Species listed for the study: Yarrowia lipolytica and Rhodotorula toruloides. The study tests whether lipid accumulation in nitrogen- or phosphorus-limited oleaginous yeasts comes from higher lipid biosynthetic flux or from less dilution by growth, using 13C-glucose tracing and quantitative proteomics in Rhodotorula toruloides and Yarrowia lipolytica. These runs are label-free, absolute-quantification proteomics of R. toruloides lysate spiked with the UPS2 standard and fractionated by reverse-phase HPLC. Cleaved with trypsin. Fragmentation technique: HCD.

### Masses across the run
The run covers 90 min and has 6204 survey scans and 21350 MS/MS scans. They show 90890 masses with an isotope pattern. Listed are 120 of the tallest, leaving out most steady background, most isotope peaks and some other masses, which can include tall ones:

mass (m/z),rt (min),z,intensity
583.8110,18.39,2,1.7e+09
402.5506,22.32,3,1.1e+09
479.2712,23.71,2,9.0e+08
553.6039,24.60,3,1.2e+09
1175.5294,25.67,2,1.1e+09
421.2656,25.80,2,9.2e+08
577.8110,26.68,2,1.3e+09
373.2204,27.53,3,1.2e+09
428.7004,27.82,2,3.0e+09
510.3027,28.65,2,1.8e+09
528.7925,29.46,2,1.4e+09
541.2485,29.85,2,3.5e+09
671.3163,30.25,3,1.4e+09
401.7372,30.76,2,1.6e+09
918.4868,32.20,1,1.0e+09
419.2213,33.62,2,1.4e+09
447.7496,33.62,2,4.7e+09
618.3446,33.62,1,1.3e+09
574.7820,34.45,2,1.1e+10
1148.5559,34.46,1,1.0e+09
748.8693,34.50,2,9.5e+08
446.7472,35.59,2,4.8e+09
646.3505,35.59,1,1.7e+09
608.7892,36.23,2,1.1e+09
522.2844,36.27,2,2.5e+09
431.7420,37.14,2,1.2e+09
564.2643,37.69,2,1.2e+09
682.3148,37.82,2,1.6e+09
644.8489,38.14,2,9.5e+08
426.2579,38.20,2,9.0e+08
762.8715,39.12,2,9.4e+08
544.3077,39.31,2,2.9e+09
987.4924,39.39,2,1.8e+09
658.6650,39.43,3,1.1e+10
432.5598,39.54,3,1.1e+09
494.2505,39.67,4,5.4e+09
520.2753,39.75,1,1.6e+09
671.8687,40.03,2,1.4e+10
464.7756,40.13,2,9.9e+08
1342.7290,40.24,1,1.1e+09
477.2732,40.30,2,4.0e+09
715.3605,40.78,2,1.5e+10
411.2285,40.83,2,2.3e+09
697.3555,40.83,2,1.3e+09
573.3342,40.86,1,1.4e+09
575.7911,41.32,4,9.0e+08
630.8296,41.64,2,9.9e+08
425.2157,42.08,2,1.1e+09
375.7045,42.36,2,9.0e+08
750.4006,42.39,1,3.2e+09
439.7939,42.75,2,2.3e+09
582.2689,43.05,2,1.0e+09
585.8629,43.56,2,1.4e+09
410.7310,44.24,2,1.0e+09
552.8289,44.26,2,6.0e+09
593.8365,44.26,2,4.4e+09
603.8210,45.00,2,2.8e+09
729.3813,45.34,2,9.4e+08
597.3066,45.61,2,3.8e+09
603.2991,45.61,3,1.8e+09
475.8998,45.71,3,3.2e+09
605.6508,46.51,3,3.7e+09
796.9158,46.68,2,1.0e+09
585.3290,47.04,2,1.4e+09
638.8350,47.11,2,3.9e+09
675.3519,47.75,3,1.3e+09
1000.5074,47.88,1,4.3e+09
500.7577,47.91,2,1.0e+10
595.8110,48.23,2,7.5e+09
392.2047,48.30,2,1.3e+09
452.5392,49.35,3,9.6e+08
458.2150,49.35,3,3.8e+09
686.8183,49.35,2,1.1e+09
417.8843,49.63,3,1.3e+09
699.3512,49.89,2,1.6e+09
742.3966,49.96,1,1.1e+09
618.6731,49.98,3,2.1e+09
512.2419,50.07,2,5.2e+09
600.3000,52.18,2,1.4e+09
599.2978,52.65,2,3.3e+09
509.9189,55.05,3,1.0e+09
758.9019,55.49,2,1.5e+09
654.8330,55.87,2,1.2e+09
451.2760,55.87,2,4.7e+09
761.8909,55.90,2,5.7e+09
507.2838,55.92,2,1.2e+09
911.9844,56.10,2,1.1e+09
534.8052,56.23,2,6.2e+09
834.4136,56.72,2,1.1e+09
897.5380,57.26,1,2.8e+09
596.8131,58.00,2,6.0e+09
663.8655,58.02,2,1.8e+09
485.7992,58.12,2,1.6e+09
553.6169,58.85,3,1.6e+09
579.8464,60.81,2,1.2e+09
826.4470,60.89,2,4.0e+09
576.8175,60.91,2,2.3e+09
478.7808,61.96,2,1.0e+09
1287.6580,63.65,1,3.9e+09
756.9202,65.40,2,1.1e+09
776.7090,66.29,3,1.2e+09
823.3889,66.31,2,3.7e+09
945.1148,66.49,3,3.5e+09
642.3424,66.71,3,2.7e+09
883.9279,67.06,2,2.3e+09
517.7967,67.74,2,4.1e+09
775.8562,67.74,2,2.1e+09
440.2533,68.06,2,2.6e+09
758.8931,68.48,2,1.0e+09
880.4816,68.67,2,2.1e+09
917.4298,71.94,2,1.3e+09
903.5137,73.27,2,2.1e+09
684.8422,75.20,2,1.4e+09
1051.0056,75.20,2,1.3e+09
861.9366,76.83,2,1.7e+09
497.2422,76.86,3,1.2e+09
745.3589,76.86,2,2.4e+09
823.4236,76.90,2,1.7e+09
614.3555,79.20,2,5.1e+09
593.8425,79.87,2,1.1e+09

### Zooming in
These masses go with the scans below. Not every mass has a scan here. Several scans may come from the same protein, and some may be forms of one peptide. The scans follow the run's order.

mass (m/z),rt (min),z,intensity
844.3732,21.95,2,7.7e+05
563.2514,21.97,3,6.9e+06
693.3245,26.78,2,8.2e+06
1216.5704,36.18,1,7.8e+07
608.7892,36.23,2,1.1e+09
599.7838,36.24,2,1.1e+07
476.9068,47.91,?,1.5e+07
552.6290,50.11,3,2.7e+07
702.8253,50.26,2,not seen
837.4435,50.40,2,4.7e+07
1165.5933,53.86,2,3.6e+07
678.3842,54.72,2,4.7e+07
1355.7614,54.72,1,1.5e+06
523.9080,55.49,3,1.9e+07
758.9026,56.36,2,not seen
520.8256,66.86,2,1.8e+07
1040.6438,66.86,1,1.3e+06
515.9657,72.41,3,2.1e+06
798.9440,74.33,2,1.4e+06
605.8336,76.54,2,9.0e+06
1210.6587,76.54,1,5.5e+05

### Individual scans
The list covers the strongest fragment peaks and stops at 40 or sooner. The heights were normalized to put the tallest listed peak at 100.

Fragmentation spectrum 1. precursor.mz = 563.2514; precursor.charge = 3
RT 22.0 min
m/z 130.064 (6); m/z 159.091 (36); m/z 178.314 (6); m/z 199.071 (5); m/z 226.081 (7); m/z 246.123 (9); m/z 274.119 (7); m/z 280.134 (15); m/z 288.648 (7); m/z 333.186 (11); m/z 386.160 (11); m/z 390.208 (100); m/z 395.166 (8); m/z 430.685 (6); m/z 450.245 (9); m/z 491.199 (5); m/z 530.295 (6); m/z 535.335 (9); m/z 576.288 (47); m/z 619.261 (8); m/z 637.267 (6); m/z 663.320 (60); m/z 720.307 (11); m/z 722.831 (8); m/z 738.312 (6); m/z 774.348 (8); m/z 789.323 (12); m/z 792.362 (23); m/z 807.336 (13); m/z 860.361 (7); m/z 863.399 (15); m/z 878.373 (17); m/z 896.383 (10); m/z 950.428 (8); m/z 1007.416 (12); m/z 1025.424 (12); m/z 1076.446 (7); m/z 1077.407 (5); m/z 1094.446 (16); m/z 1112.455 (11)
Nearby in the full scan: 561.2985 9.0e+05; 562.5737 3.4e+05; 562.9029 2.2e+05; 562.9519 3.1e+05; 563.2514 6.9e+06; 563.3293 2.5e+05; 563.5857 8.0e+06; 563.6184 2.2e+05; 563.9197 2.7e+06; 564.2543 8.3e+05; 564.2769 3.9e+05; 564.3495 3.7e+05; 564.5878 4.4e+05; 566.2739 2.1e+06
Assignments: y3+ +TGR (333.186); y4+ +G (390.208); y5+ +W (576.288); y5++ (288.648); y6+ +S (663.320); y7+ +E (792.362); y8+ +A (863.399); y9+ +S (950.428); y14++ (722.831); b6+ (637.267); b7+ +T (738.312); b9+ +SA (896.383); b10+ +E (1025.424); b11+ +S (1112.455); y5-NH3++ (280.134); y7-H2O+ (774.348); b2-H2O+ (226.081); b5-H2O+ (491.199); b6-H2O+ (619.261); b7-H2O+ (720.307); b8-H2O+ (807.336); b9-H2O+ (878.373); b10-H2O+ (1007.416); b11-H2O+ (1094.446); internal SW-CO (246.123); internal SW (274.119); Imm-W (159.091)
Peptide: ENAGHQTSAESWGTGR (firm, 99%)
From: RHTO0S09e01420g1_1 (RHTO0S_09e01420g, A0A061B336)

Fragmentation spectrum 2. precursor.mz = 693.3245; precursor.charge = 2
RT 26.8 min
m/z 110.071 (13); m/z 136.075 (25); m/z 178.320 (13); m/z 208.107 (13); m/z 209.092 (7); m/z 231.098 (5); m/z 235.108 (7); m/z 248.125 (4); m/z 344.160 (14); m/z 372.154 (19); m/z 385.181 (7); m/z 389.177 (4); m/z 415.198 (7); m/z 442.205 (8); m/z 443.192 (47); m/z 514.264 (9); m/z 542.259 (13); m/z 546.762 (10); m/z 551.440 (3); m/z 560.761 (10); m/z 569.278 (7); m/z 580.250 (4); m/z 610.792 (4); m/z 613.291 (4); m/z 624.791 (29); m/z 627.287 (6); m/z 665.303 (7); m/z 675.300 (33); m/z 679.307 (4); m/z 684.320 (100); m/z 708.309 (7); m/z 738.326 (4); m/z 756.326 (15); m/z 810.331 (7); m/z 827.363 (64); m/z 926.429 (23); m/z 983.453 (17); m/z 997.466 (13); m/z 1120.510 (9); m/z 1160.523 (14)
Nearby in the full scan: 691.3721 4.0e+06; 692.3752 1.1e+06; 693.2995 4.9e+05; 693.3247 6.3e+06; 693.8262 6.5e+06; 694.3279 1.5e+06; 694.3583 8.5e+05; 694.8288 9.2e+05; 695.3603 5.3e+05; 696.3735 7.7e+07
Assignments: y2+ +QT (248.125); y3+ +H (385.181); y4+ +G (442.205); y6+ +NA (627.287); y7+ +E (756.326); y8+ +A (827.363); y9+ +V (926.429); y10+ +A (997.466); y11+ +Y (1160.523); b3+ +QPY (389.177); y2-NH3+ (231.098); y7-H2O+ (738.326); y8-NH3+ (810.331); b2-H2O+ (208.107); b2-NH3+ (209.092); b3-NH3+ (372.154); b4-NH3+ (443.192); b5-NH3+ (542.259); b6-NH3+ (613.291); b10-H2O+ (983.453); b11-H2O+ (1120.510); b11-H2O++ (560.761); b12-H2O++ (624.791); precursor-H2O++ (684.320); internal YA (235.108); Imm-H (110.071); Imm-Y (136.075)
Peptide: QPYAVAENAGHQT (firm, 99%)
From: RHTO0S09e01420g1_1 (RHTO0S_09e01420g, A0A061B336)

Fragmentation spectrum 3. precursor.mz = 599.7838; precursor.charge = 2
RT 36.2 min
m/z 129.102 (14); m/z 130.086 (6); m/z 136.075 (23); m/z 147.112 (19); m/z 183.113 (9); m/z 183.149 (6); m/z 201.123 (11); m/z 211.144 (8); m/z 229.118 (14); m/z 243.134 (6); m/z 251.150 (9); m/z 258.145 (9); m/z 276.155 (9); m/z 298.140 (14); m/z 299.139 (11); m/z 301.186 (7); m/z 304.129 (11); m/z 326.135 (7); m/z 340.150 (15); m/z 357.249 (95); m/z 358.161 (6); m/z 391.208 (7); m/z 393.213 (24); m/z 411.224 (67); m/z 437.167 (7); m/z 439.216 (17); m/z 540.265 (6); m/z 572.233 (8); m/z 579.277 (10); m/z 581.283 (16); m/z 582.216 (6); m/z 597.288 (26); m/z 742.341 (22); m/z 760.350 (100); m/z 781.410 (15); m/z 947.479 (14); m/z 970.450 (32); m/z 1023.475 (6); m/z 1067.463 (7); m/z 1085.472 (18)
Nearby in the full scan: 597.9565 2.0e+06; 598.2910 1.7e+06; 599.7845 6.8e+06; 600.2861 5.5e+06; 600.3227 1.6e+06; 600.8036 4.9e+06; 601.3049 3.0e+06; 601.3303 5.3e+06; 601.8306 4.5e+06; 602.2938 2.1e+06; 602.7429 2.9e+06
Assignments: y1+ +K (147.112); y2+ +E (276.155); y4+ +TY (540.265); y5+ +G (597.288); y8+ +E[-18.0106]VY (970.450); y9+ +D (1085.472); b2+ +LD (229.118); b3+ +E[-18.0106] (340.150); b4+ +V (439.216); b7+ +YGT (760.350); y1-H2O+ (129.102); y1-NH3+ (130.086); y2-H2O+ (258.145); y5-H2O+ (579.277); y9-H2O+ (1067.463); b7-H2O+ (742.341); a2+ (201.123); a4+ (411.224); internal DE[-18.0106]V (326.135); Imm-Y (136.075)
Peptide: LDE[-18.0106]VYGTYEK (good, 85%)
From: RHTO0S09e01420g1_1 (RHTO0S_09e01420g, A0A061B336)

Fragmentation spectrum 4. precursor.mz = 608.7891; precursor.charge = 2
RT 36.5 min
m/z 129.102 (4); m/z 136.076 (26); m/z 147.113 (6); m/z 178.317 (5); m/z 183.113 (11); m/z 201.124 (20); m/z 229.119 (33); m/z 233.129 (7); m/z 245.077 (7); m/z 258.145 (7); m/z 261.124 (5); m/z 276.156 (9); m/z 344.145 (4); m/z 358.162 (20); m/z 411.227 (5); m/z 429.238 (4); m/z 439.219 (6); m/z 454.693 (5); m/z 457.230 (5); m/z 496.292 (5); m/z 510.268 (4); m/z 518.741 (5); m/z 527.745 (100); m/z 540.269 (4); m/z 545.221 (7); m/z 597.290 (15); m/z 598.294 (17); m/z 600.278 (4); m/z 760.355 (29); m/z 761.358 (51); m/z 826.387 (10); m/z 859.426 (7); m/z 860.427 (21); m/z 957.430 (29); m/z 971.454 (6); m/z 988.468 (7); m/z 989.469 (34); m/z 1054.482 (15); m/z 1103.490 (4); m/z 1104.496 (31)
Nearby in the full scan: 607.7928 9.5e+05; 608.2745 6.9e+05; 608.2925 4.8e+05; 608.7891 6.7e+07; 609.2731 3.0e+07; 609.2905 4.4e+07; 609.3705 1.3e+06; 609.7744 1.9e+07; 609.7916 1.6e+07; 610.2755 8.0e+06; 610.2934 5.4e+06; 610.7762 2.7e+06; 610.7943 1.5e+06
Compared with scan 3, this peptide measures about 18.01 Da heavier. Shared peaks include that scan's b2+, y1+, y2+, y4+ and y5+. Moved by the same mass: that scan's b3+ to 358.162, b4+ to 457.230, y8+ to 988.468, y9+ to 1103.490.
Assignments: y1+ +K (147.113); y2+ +E (276.156); y3+ +Y (439.219); y4+ +T (540.269); y5+ +G (597.290); y6+ +Y (760.355); y7+ +V (859.426); y8+ +E (988.468); y9+ +D (1103.490); b2+ +LD (229.119); b3+ +E (358.162); b4+ +V (457.230); y1-H2O+ (129.102); y2-H2O+ (258.145); a2+ (201.124); a4+ (429.238); precursor-NH3++ (600.278); internal DEV (344.145); Imm-Y (136.076)
Peptide: LDEVYGTYEK (firm, 99%)
From: RHTO0S09e01420g1_1 (RHTO0S_09e01420g, A0A061B336)

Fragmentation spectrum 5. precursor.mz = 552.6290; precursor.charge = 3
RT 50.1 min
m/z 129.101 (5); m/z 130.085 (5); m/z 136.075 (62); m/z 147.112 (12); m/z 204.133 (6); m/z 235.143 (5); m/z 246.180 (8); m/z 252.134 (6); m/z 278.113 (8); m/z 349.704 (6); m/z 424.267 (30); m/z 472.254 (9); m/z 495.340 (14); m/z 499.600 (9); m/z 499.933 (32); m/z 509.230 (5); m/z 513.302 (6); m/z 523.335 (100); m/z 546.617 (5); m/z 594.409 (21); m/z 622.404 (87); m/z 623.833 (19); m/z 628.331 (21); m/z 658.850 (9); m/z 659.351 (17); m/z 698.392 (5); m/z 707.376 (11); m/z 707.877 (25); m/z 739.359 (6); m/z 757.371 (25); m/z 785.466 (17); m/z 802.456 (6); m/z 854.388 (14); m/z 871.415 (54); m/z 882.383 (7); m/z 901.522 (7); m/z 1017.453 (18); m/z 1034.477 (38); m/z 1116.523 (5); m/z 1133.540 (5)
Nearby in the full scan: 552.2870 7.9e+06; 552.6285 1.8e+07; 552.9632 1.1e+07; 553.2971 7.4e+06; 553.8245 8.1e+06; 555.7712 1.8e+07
Assignments: y1+ +K (147.112); y2+ +V (246.180); y5+ +N[-17.0265]GI (513.302); y6+ +D (628.331); y7+ +E (757.371); y8+ +N (871.415); y9+ +Y (1034.477); y10+ +V (1133.540); b4+ (424.267); b5+ +V (523.335); b6+ +V (622.404); b7+ +Y (785.466); y1-H2O+ (129.101); y1-NH3+ (130.085); y7-H2O+ (739.359); y8-NH3+ (854.388); y9-NH3+ (1017.453); y9-NH3++ (509.230); y10-NH3+ (1116.523); a5+ (495.340); a6+ (594.409); internal YN (278.113); Imm-Y (136.075)
Peptide: RGPLVVYNEDN[-17.0265]GIVK (fair, 70%)
From: RHTO0S09e01420g1_1 (RHTO0S_09e01420g, A0A061B336), if the peptide is right

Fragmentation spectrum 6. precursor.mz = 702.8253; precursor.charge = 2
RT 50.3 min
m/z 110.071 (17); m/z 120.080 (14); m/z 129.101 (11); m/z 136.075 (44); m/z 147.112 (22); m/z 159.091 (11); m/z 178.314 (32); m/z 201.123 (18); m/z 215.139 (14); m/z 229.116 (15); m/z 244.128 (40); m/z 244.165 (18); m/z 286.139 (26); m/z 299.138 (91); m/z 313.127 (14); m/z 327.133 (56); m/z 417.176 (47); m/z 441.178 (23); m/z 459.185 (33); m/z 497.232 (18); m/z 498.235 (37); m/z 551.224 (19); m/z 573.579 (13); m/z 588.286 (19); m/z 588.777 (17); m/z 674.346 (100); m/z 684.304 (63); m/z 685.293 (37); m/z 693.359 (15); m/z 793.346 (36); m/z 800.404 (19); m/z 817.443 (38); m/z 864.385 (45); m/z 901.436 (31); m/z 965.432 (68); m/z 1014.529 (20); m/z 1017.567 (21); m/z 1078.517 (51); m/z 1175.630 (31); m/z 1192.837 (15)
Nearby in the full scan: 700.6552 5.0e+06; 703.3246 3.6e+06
Assignments: no ion series assigned
Peptide: none found

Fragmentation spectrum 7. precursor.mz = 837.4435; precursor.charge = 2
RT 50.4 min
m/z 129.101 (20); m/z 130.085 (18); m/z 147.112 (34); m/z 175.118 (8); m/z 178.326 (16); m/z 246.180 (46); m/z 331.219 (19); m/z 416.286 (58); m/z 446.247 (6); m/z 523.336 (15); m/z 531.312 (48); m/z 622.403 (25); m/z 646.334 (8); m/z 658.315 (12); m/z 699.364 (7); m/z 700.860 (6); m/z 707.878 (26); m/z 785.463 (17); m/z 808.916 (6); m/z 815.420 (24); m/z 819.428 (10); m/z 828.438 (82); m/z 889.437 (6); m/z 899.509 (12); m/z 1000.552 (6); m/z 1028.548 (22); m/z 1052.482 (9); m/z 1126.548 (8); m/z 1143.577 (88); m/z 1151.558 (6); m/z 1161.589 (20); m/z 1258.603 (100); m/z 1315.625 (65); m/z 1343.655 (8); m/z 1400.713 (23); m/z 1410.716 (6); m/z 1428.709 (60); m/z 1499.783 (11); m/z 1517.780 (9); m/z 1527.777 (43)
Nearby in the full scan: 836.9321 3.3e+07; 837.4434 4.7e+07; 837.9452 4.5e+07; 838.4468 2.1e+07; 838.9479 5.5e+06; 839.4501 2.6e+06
Assignments: y1+ +K (147.112); y2+ +V (246.180); y4+ +GI (416.286); y5+ +N[+0.9840] (531.312); y6+ +D (646.334); y9+ +YNE (1052.482); y10+ +V (1151.558); y14+ (1517.780); b5+ (523.336); b6+ +V (622.403); b7+ +Y (785.463); b8+ +N (899.509); b9+ +E (1028.548); b10+ +D (1143.577); b11+ +N[+0.9840] (1258.603); b12+ +G (1315.625); b12++ (658.315); b13+ +I (1428.709); b14+ +V (1527.777); y1-H2O+ (129.101); y1-NH3+ (130.085); y14-H2O+ (1499.783); b10-NH3+ (1126.548); a9+ (1000.552); a13+ (1400.713); precursor-H2O++ (828.438)
Peptide: RGPLVVYNEDN[+0.9840]GIVK (firm, 99%)
From: RHTO0S09e01420g1_1 (RHTO0S_09e01420g, A0A061B336)

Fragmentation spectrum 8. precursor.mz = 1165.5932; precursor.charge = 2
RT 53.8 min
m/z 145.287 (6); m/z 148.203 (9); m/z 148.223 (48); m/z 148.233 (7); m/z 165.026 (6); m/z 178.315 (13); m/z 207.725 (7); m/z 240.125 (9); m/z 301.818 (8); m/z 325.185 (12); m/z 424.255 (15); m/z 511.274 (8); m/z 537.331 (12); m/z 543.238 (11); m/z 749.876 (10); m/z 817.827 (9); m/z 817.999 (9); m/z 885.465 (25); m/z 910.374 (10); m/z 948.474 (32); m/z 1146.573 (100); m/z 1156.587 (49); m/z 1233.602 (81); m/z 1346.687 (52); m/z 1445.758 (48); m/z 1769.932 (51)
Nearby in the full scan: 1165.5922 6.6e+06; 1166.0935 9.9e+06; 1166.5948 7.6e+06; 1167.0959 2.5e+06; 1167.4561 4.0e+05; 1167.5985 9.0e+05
Assignments: y9+ (948.474); y11+ +PT (1146.573); y12+ +S (1233.602); y13+ +L (1346.687); y14+ +V (1445.758); y17+ +PQV (1769.932); y17++ (885.465); b5-H2O+ (543.238); precursor-H2O++ (1156.587); internal PQV (325.185); internal PQVV (424.255)
Peptide: QTETTPQVVLSPTPSQSSSLSR (good, 90%)
From: cAMP-dependent protein kinase (AAT19DRAFT_16605, A0A2T0A3U3)

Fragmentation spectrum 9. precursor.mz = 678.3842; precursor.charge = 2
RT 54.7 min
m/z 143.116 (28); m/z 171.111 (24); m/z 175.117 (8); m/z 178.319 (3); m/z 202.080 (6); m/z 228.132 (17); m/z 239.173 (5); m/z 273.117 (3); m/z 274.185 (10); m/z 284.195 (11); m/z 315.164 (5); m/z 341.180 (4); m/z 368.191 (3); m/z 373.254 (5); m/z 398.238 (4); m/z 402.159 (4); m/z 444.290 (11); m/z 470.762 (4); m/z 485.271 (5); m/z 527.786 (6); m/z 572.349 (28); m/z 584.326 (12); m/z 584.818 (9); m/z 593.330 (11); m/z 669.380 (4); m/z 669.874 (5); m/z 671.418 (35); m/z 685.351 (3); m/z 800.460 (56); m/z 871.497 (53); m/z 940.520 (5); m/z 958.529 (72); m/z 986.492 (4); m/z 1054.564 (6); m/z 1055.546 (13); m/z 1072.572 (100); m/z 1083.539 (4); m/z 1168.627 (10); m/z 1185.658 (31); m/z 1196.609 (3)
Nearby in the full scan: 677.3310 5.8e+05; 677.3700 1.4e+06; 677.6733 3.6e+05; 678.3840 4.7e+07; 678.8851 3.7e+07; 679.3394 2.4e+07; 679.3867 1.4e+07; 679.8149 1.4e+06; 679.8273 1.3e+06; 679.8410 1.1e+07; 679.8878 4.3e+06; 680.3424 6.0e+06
Assignments: y1+ +R (175.117); y2+ +V (274.185); y3+ +V (373.254); y4+ +A (444.290); y5+ +Q (572.349); y6+ +V (671.418); y7+ +E (800.460); y8+ +A (871.497); y9+ +S (958.529); y10+ +N (1072.572); y11+ +I (1185.658); y11++ (593.330); b2+ +AV (171.111); b3+ +I (284.195); b4+ +N (398.238); b5+ +S (485.271); b7+ +AE (685.351); y9-H2O+ (940.520); y9-H2O++ (470.762); y10-H2O+ (1054.564); y10-NH3+ (1055.546); y10-H2O++ (527.786); y11-NH3+ (1168.627); y11-H2O++ (584.326); y11-NH3++ (584.818); a2+ (143.116); precursor-H2O++ (669.380); precursor-NH3++ (669.874); internal NS (202.080); internal IN (228.132); internal NSA (273.117); internal INS (315.164); internal NSAE (402.159)
Peptide: AVINSAEVQAVVR (firm, 99%)
From: RHTO0S09e01420g1_1 (RHTO0S_09e01420g, A0A061B336)

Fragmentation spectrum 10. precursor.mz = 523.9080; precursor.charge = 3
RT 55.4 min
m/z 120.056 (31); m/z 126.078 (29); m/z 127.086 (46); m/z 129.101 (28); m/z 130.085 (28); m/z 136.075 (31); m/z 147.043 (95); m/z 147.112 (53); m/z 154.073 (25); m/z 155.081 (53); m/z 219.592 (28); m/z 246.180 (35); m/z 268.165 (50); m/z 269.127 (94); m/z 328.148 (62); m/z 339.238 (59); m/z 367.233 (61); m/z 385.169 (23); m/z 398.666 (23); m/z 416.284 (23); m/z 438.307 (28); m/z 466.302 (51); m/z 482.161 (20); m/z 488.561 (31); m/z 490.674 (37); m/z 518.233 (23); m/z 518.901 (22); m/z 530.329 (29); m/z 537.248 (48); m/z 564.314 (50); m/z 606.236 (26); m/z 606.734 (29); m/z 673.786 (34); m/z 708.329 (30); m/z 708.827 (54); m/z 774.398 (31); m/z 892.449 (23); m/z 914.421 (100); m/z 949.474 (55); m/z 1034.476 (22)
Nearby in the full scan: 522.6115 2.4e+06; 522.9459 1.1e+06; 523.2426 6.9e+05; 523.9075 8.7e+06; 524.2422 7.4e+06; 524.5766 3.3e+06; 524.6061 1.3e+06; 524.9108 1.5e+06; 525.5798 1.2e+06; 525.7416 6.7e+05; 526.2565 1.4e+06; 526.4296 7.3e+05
Compared with scan 7, the neutral mass is about 104.17 Da lighter. Shared peaks include that scan's y1+, y2+ and y4+.
Assignments: y1+ +K (147.112); y2+ +V (246.180); y4+ +GI (416.284); y5+ +N (530.329); y12++ (708.329); b2+ +GP (155.081); b3+ +L (268.165); b4+ +V (367.233); b5+ +V (466.302); y1-H2O+ (129.101); y1-NH3+ (130.085); a2+ (127.086); a4+ (339.238); a5+ (438.307); precursor-NH3+++ (518.233); Imm-Y (136.075)
Peptide: GPLVVYNEDNGIVK with an iron(III) ion in place of three protons (+52.911 Da) (unlocalised) (good, 90%)
From: RHTO0S09e01420g1_1 (RHTO0S_09e01420g, A0A061B336)

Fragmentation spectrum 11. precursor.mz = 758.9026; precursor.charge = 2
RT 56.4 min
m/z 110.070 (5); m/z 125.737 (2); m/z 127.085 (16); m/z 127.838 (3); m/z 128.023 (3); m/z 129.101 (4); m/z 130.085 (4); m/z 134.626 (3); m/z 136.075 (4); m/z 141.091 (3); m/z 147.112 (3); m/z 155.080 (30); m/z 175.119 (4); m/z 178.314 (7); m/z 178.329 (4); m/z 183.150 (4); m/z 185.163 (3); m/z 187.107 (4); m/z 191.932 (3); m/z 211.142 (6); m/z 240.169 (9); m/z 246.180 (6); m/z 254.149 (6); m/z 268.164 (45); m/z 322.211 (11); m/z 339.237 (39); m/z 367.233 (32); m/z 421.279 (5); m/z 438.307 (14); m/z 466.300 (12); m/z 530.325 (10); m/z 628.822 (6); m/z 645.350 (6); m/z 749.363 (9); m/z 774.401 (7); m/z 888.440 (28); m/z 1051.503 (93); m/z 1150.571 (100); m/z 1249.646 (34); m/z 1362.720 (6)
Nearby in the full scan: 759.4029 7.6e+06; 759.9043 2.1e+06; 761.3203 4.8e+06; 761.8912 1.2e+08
Relative to scan 10, this peptide measures about 52.91 Da lighter. The peaks in common include scan 10's b2+, b3+, b4+, b5+, y1+, y2+ and y5+.
Assignments: y1+ +K (147.112); y2+ +V (246.180); y5+ +NGI (530.325); y6+ +D (645.350); y7+ +E (774.401); y8+ +N (888.440); y9+ +Y (1051.503); y10+ +V (1150.571); y11+ +V (1249.646); y12+ +L (1362.720); b2+ +GP (155.080); b3+ +L (268.164); b4+ +V (367.233); b5+ +V (466.300); y1-H2O+ (129.101); y1-NH3+ (130.085); a2+ (127.085); a3+ (240.169); a4+ (339.237); a5+ (438.307); internal PL-CO (183.150); internal PL (211.142); Imm-Y (136.075)
Peptide: GPLVVYNEDNGIVK (firm, 99%)
From: RHTO0S09e01420g1_1 (RHTO0S_09e01420g, A0A061B336)

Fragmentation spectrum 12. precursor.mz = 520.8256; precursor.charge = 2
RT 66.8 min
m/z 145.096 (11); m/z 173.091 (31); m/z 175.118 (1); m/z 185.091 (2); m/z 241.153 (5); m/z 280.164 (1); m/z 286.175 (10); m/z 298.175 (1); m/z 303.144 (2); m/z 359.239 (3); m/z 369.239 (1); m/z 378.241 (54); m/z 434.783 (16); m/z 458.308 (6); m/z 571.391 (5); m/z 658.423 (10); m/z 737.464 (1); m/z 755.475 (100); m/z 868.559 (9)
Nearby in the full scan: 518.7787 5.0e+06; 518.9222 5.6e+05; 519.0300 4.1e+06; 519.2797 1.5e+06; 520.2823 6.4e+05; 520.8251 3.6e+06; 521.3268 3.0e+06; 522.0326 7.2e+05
Assignments: y1+ +R (175.118); y3+ +LA (359.239); y4+ +V (458.308); y5+ +L (571.391); y6+ +S (658.423); y7+ +P (755.475); y7++ (378.241); y8+ +L (868.559); y8++ (434.783); b2+ +TA (173.091); b3+ +L (286.175); y7-H2O+ (737.464); y7-H2O++ (369.239); a2+ (145.096); internal PS (185.091); internal LPS-H2O (280.164); internal LPS (298.175)
Peptide: TALPSLVLAR (firm, 99%)
From: RHTO0S09e01420g1_1 (RHTO0S_09e01420g, A0A061B336)

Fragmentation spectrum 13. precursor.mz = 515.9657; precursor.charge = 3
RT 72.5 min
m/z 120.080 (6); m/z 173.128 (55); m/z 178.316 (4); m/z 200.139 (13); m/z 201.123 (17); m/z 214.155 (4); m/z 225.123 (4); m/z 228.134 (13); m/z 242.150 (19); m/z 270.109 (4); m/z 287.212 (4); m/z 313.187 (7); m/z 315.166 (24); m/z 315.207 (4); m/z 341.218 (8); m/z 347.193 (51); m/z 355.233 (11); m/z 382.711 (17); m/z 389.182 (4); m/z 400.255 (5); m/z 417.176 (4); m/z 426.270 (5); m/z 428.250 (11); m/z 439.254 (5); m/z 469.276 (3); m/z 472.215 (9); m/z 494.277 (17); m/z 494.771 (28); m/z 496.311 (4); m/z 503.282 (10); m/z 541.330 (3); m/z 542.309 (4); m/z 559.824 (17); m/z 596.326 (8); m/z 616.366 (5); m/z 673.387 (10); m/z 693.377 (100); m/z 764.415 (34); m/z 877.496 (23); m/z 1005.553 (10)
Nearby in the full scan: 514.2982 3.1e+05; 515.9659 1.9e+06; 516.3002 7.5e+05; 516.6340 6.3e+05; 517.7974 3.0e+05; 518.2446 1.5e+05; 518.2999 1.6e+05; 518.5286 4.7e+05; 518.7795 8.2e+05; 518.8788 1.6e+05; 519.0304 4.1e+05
Assignments: y6+ (596.326); y7+ +P (693.377); y7++ (347.193); y8+ +A (764.415); y8++ (382.711); y9+ +L (877.496); y9++ (439.254); y10+ +Q (1005.553); y10++ (503.282); y11++ +L (559.824); y12++ +L (616.366); y13++ +N (673.387); b2+ +SL (201.123); b3+ +N (315.166); b4+ +L (428.250); b5+ +L (541.330); y10-NH3++ (494.771); a2+ (173.128); a4+ (400.255); internal LN-CO (200.139); internal LQ-CO (214.155); internal LN (228.134); internal LQ (242.150); internal QLA (313.187); internal LNL (341.218); internal LLQ (355.233); internal LQLA (426.270); internal NLLQ (469.276)
Peptide: SLNLLQLAPGGHLGR (firm, 99%)
From: RHTO0S09e01420g1_1 (RHTO0S_09e01420g, A0A061B336)

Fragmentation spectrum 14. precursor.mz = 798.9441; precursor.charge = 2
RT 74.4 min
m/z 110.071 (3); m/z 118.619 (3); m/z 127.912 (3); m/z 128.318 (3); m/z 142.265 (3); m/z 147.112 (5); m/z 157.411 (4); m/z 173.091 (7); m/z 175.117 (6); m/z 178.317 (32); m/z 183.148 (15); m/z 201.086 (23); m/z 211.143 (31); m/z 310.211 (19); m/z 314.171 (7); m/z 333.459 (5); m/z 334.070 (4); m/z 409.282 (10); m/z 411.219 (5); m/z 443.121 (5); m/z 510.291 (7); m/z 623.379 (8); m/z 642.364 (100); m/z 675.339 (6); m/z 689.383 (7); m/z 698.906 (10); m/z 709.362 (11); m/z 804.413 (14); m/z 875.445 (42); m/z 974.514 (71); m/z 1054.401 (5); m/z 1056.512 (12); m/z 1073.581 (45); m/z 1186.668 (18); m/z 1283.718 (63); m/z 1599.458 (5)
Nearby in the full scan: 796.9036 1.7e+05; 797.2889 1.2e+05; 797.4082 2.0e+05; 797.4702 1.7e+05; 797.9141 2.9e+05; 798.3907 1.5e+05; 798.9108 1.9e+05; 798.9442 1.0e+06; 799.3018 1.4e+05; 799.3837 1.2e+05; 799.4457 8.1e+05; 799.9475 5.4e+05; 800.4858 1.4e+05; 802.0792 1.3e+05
Assignments: y1+ +K (147.112); y6+ (689.383); y7+ +D (804.413); y8+ +A (875.445); y9+ +V (974.514); y10+ +V (1073.581); y11+ +L (1186.668); y12+ +P (1283.718); y12++ (642.364); y13++ +I (698.906); b2+ +AE (201.086); b3+ +I (314.171); b4+ +P (411.219); b6+ +LV (623.379); a2+ (173.091); internal IP-CO (183.148); internal IP (211.143); internal PLV (310.211); internal PLVV (409.282)
Peptide: AEIPLVVADNVESIK (firm, 99%)
From: RHTO0S09e01420g1_1 (RHTO0S_09e01420g, A0A061B336)

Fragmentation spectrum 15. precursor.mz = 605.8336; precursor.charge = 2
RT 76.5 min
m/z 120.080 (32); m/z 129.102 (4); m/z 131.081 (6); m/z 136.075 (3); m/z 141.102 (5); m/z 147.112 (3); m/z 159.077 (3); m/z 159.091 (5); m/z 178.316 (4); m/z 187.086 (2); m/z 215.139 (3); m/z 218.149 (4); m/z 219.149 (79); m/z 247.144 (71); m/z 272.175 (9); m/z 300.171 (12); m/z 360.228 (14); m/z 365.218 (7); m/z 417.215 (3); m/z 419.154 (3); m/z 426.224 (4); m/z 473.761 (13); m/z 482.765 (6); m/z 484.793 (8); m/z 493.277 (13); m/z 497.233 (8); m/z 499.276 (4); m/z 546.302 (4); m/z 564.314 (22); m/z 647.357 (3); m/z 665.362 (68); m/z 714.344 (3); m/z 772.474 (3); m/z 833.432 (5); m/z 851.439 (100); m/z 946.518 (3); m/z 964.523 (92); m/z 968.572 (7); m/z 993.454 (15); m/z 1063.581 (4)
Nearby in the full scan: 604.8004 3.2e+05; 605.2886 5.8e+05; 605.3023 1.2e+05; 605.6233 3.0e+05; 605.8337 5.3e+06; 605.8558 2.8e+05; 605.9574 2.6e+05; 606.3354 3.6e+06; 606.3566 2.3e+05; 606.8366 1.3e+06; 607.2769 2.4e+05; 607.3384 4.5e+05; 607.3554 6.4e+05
Assignments: y1+ +K (147.112); y2+ +A (218.149); y3+ +F (365.218); y5+ +GA (493.277); y6+ +A (564.314); y7+ +T (665.362); y8+ +W (851.439); y8++ (426.224); y9+ +I (964.523); y9++ (482.765); b2+ +FV (247.144); b3+ +I (360.228); b4+ +W (546.302); b5+ +T (647.357); y1-H2O+ (129.102); y8-H2O+ (833.432); y8-H2O++ (417.215); y9-H2O+ (946.518); y9-H2O++ (473.761); a2+ (219.149); internal IW-CO (272.175); internal IW (300.171); Imm-F (120.080); Imm-W (159.091)
Peptide: FVIWTAGAFAK (firm, 99%)
From: RHTO0S09e01420g1_1 (RHTO0S_09e01420g, A0A061B336)

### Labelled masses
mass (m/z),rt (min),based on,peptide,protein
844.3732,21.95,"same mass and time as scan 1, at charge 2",ENAGHQTSAESWGTGR,RHTO0S09e01420g1_1 (A0A061B336)
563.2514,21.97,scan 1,ENAGHQTSAESWGTGR,RHTO0S09e01420g1_1 (A0A061B336)
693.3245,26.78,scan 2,QPYAVAENAGHQT,RHTO0S09e01420g1_1 (A0A061B336)
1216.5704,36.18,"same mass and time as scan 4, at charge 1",LDEVYGTYEK,RHTO0S09e01420g1_1 (A0A061B336)
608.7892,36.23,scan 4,LDEVYGTYEK,RHTO0S09e01420g1_1 (A0A061B336)
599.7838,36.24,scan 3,LDE[-18.0106]VYGTYEK,RHTO0S09e01420g1_1 (A0A061B336)
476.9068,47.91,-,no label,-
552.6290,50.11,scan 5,RGPLVVYNEDN[-17.0265]GIVK (uncertain),"RHTO0S09e01420g1_1 (A0A061B336), if the peptide is right"
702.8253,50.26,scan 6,no label,-
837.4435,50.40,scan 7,RGPLVVYNEDN[+0.9840]GIVK,RHTO0S09e01420g1_1 (A0A061B336)
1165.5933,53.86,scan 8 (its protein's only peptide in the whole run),QTETTPQVVLSPTPSQSSSLSR,cAMP-dependent protein kinase (A0A2T0A3U3) (rests on one peptide)
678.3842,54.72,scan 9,AVINSAEVQAVVR,RHTO0S09e01420g1_1 (A0A061B336)
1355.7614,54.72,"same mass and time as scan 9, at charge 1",AVINSAEVQAVVR,RHTO0S09e01420g1_1 (A0A061B336)
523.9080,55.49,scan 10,"GPLVVYNEDNGIVK and an iron(III) ion in place of three protons (+52.911 Da), position not fixed by the fragments",RHTO0S09e01420g1_1 (A0A061B336)
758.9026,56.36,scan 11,GPLVVYNEDNGIVK,RHTO0S09e01420g1_1 (A0A061B336)
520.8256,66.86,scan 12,TALPSLVLAR,RHTO0S09e01420g1_1 (A0A061B336)
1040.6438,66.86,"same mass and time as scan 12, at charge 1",TALPSLVLAR,RHTO0S09e01420g1_1 (A0A061B336)
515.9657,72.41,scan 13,SLNLLQLAPGGHLGR,RHTO0S09e01420g1_1 (A0A061B336)
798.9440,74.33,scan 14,AEIPLVVADNVESIK,RHTO0S09e01420g1_1 (A0A061B336)
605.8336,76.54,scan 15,FVIWTAGAFAK,RHTO0S09e01420g1_1 (A0A061B336)
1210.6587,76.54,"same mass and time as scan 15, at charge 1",FVIWTAGAFAK,RHTO0S09e01420g1_1 (A0A061B336)

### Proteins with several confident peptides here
- Scans 1, 2, 3, 4, 7, 9, 10, 11, 12, 13, 14 and 15: 10 peptides of RHTO0S09e01420g1_1 (RHTO0S_09e01420g, A0A061B336). These scans cover residues 48-69, 129-138, 146-160, 203-217, 232-267 and 289-301 of its 373 residues. Scan 5 may belong here too.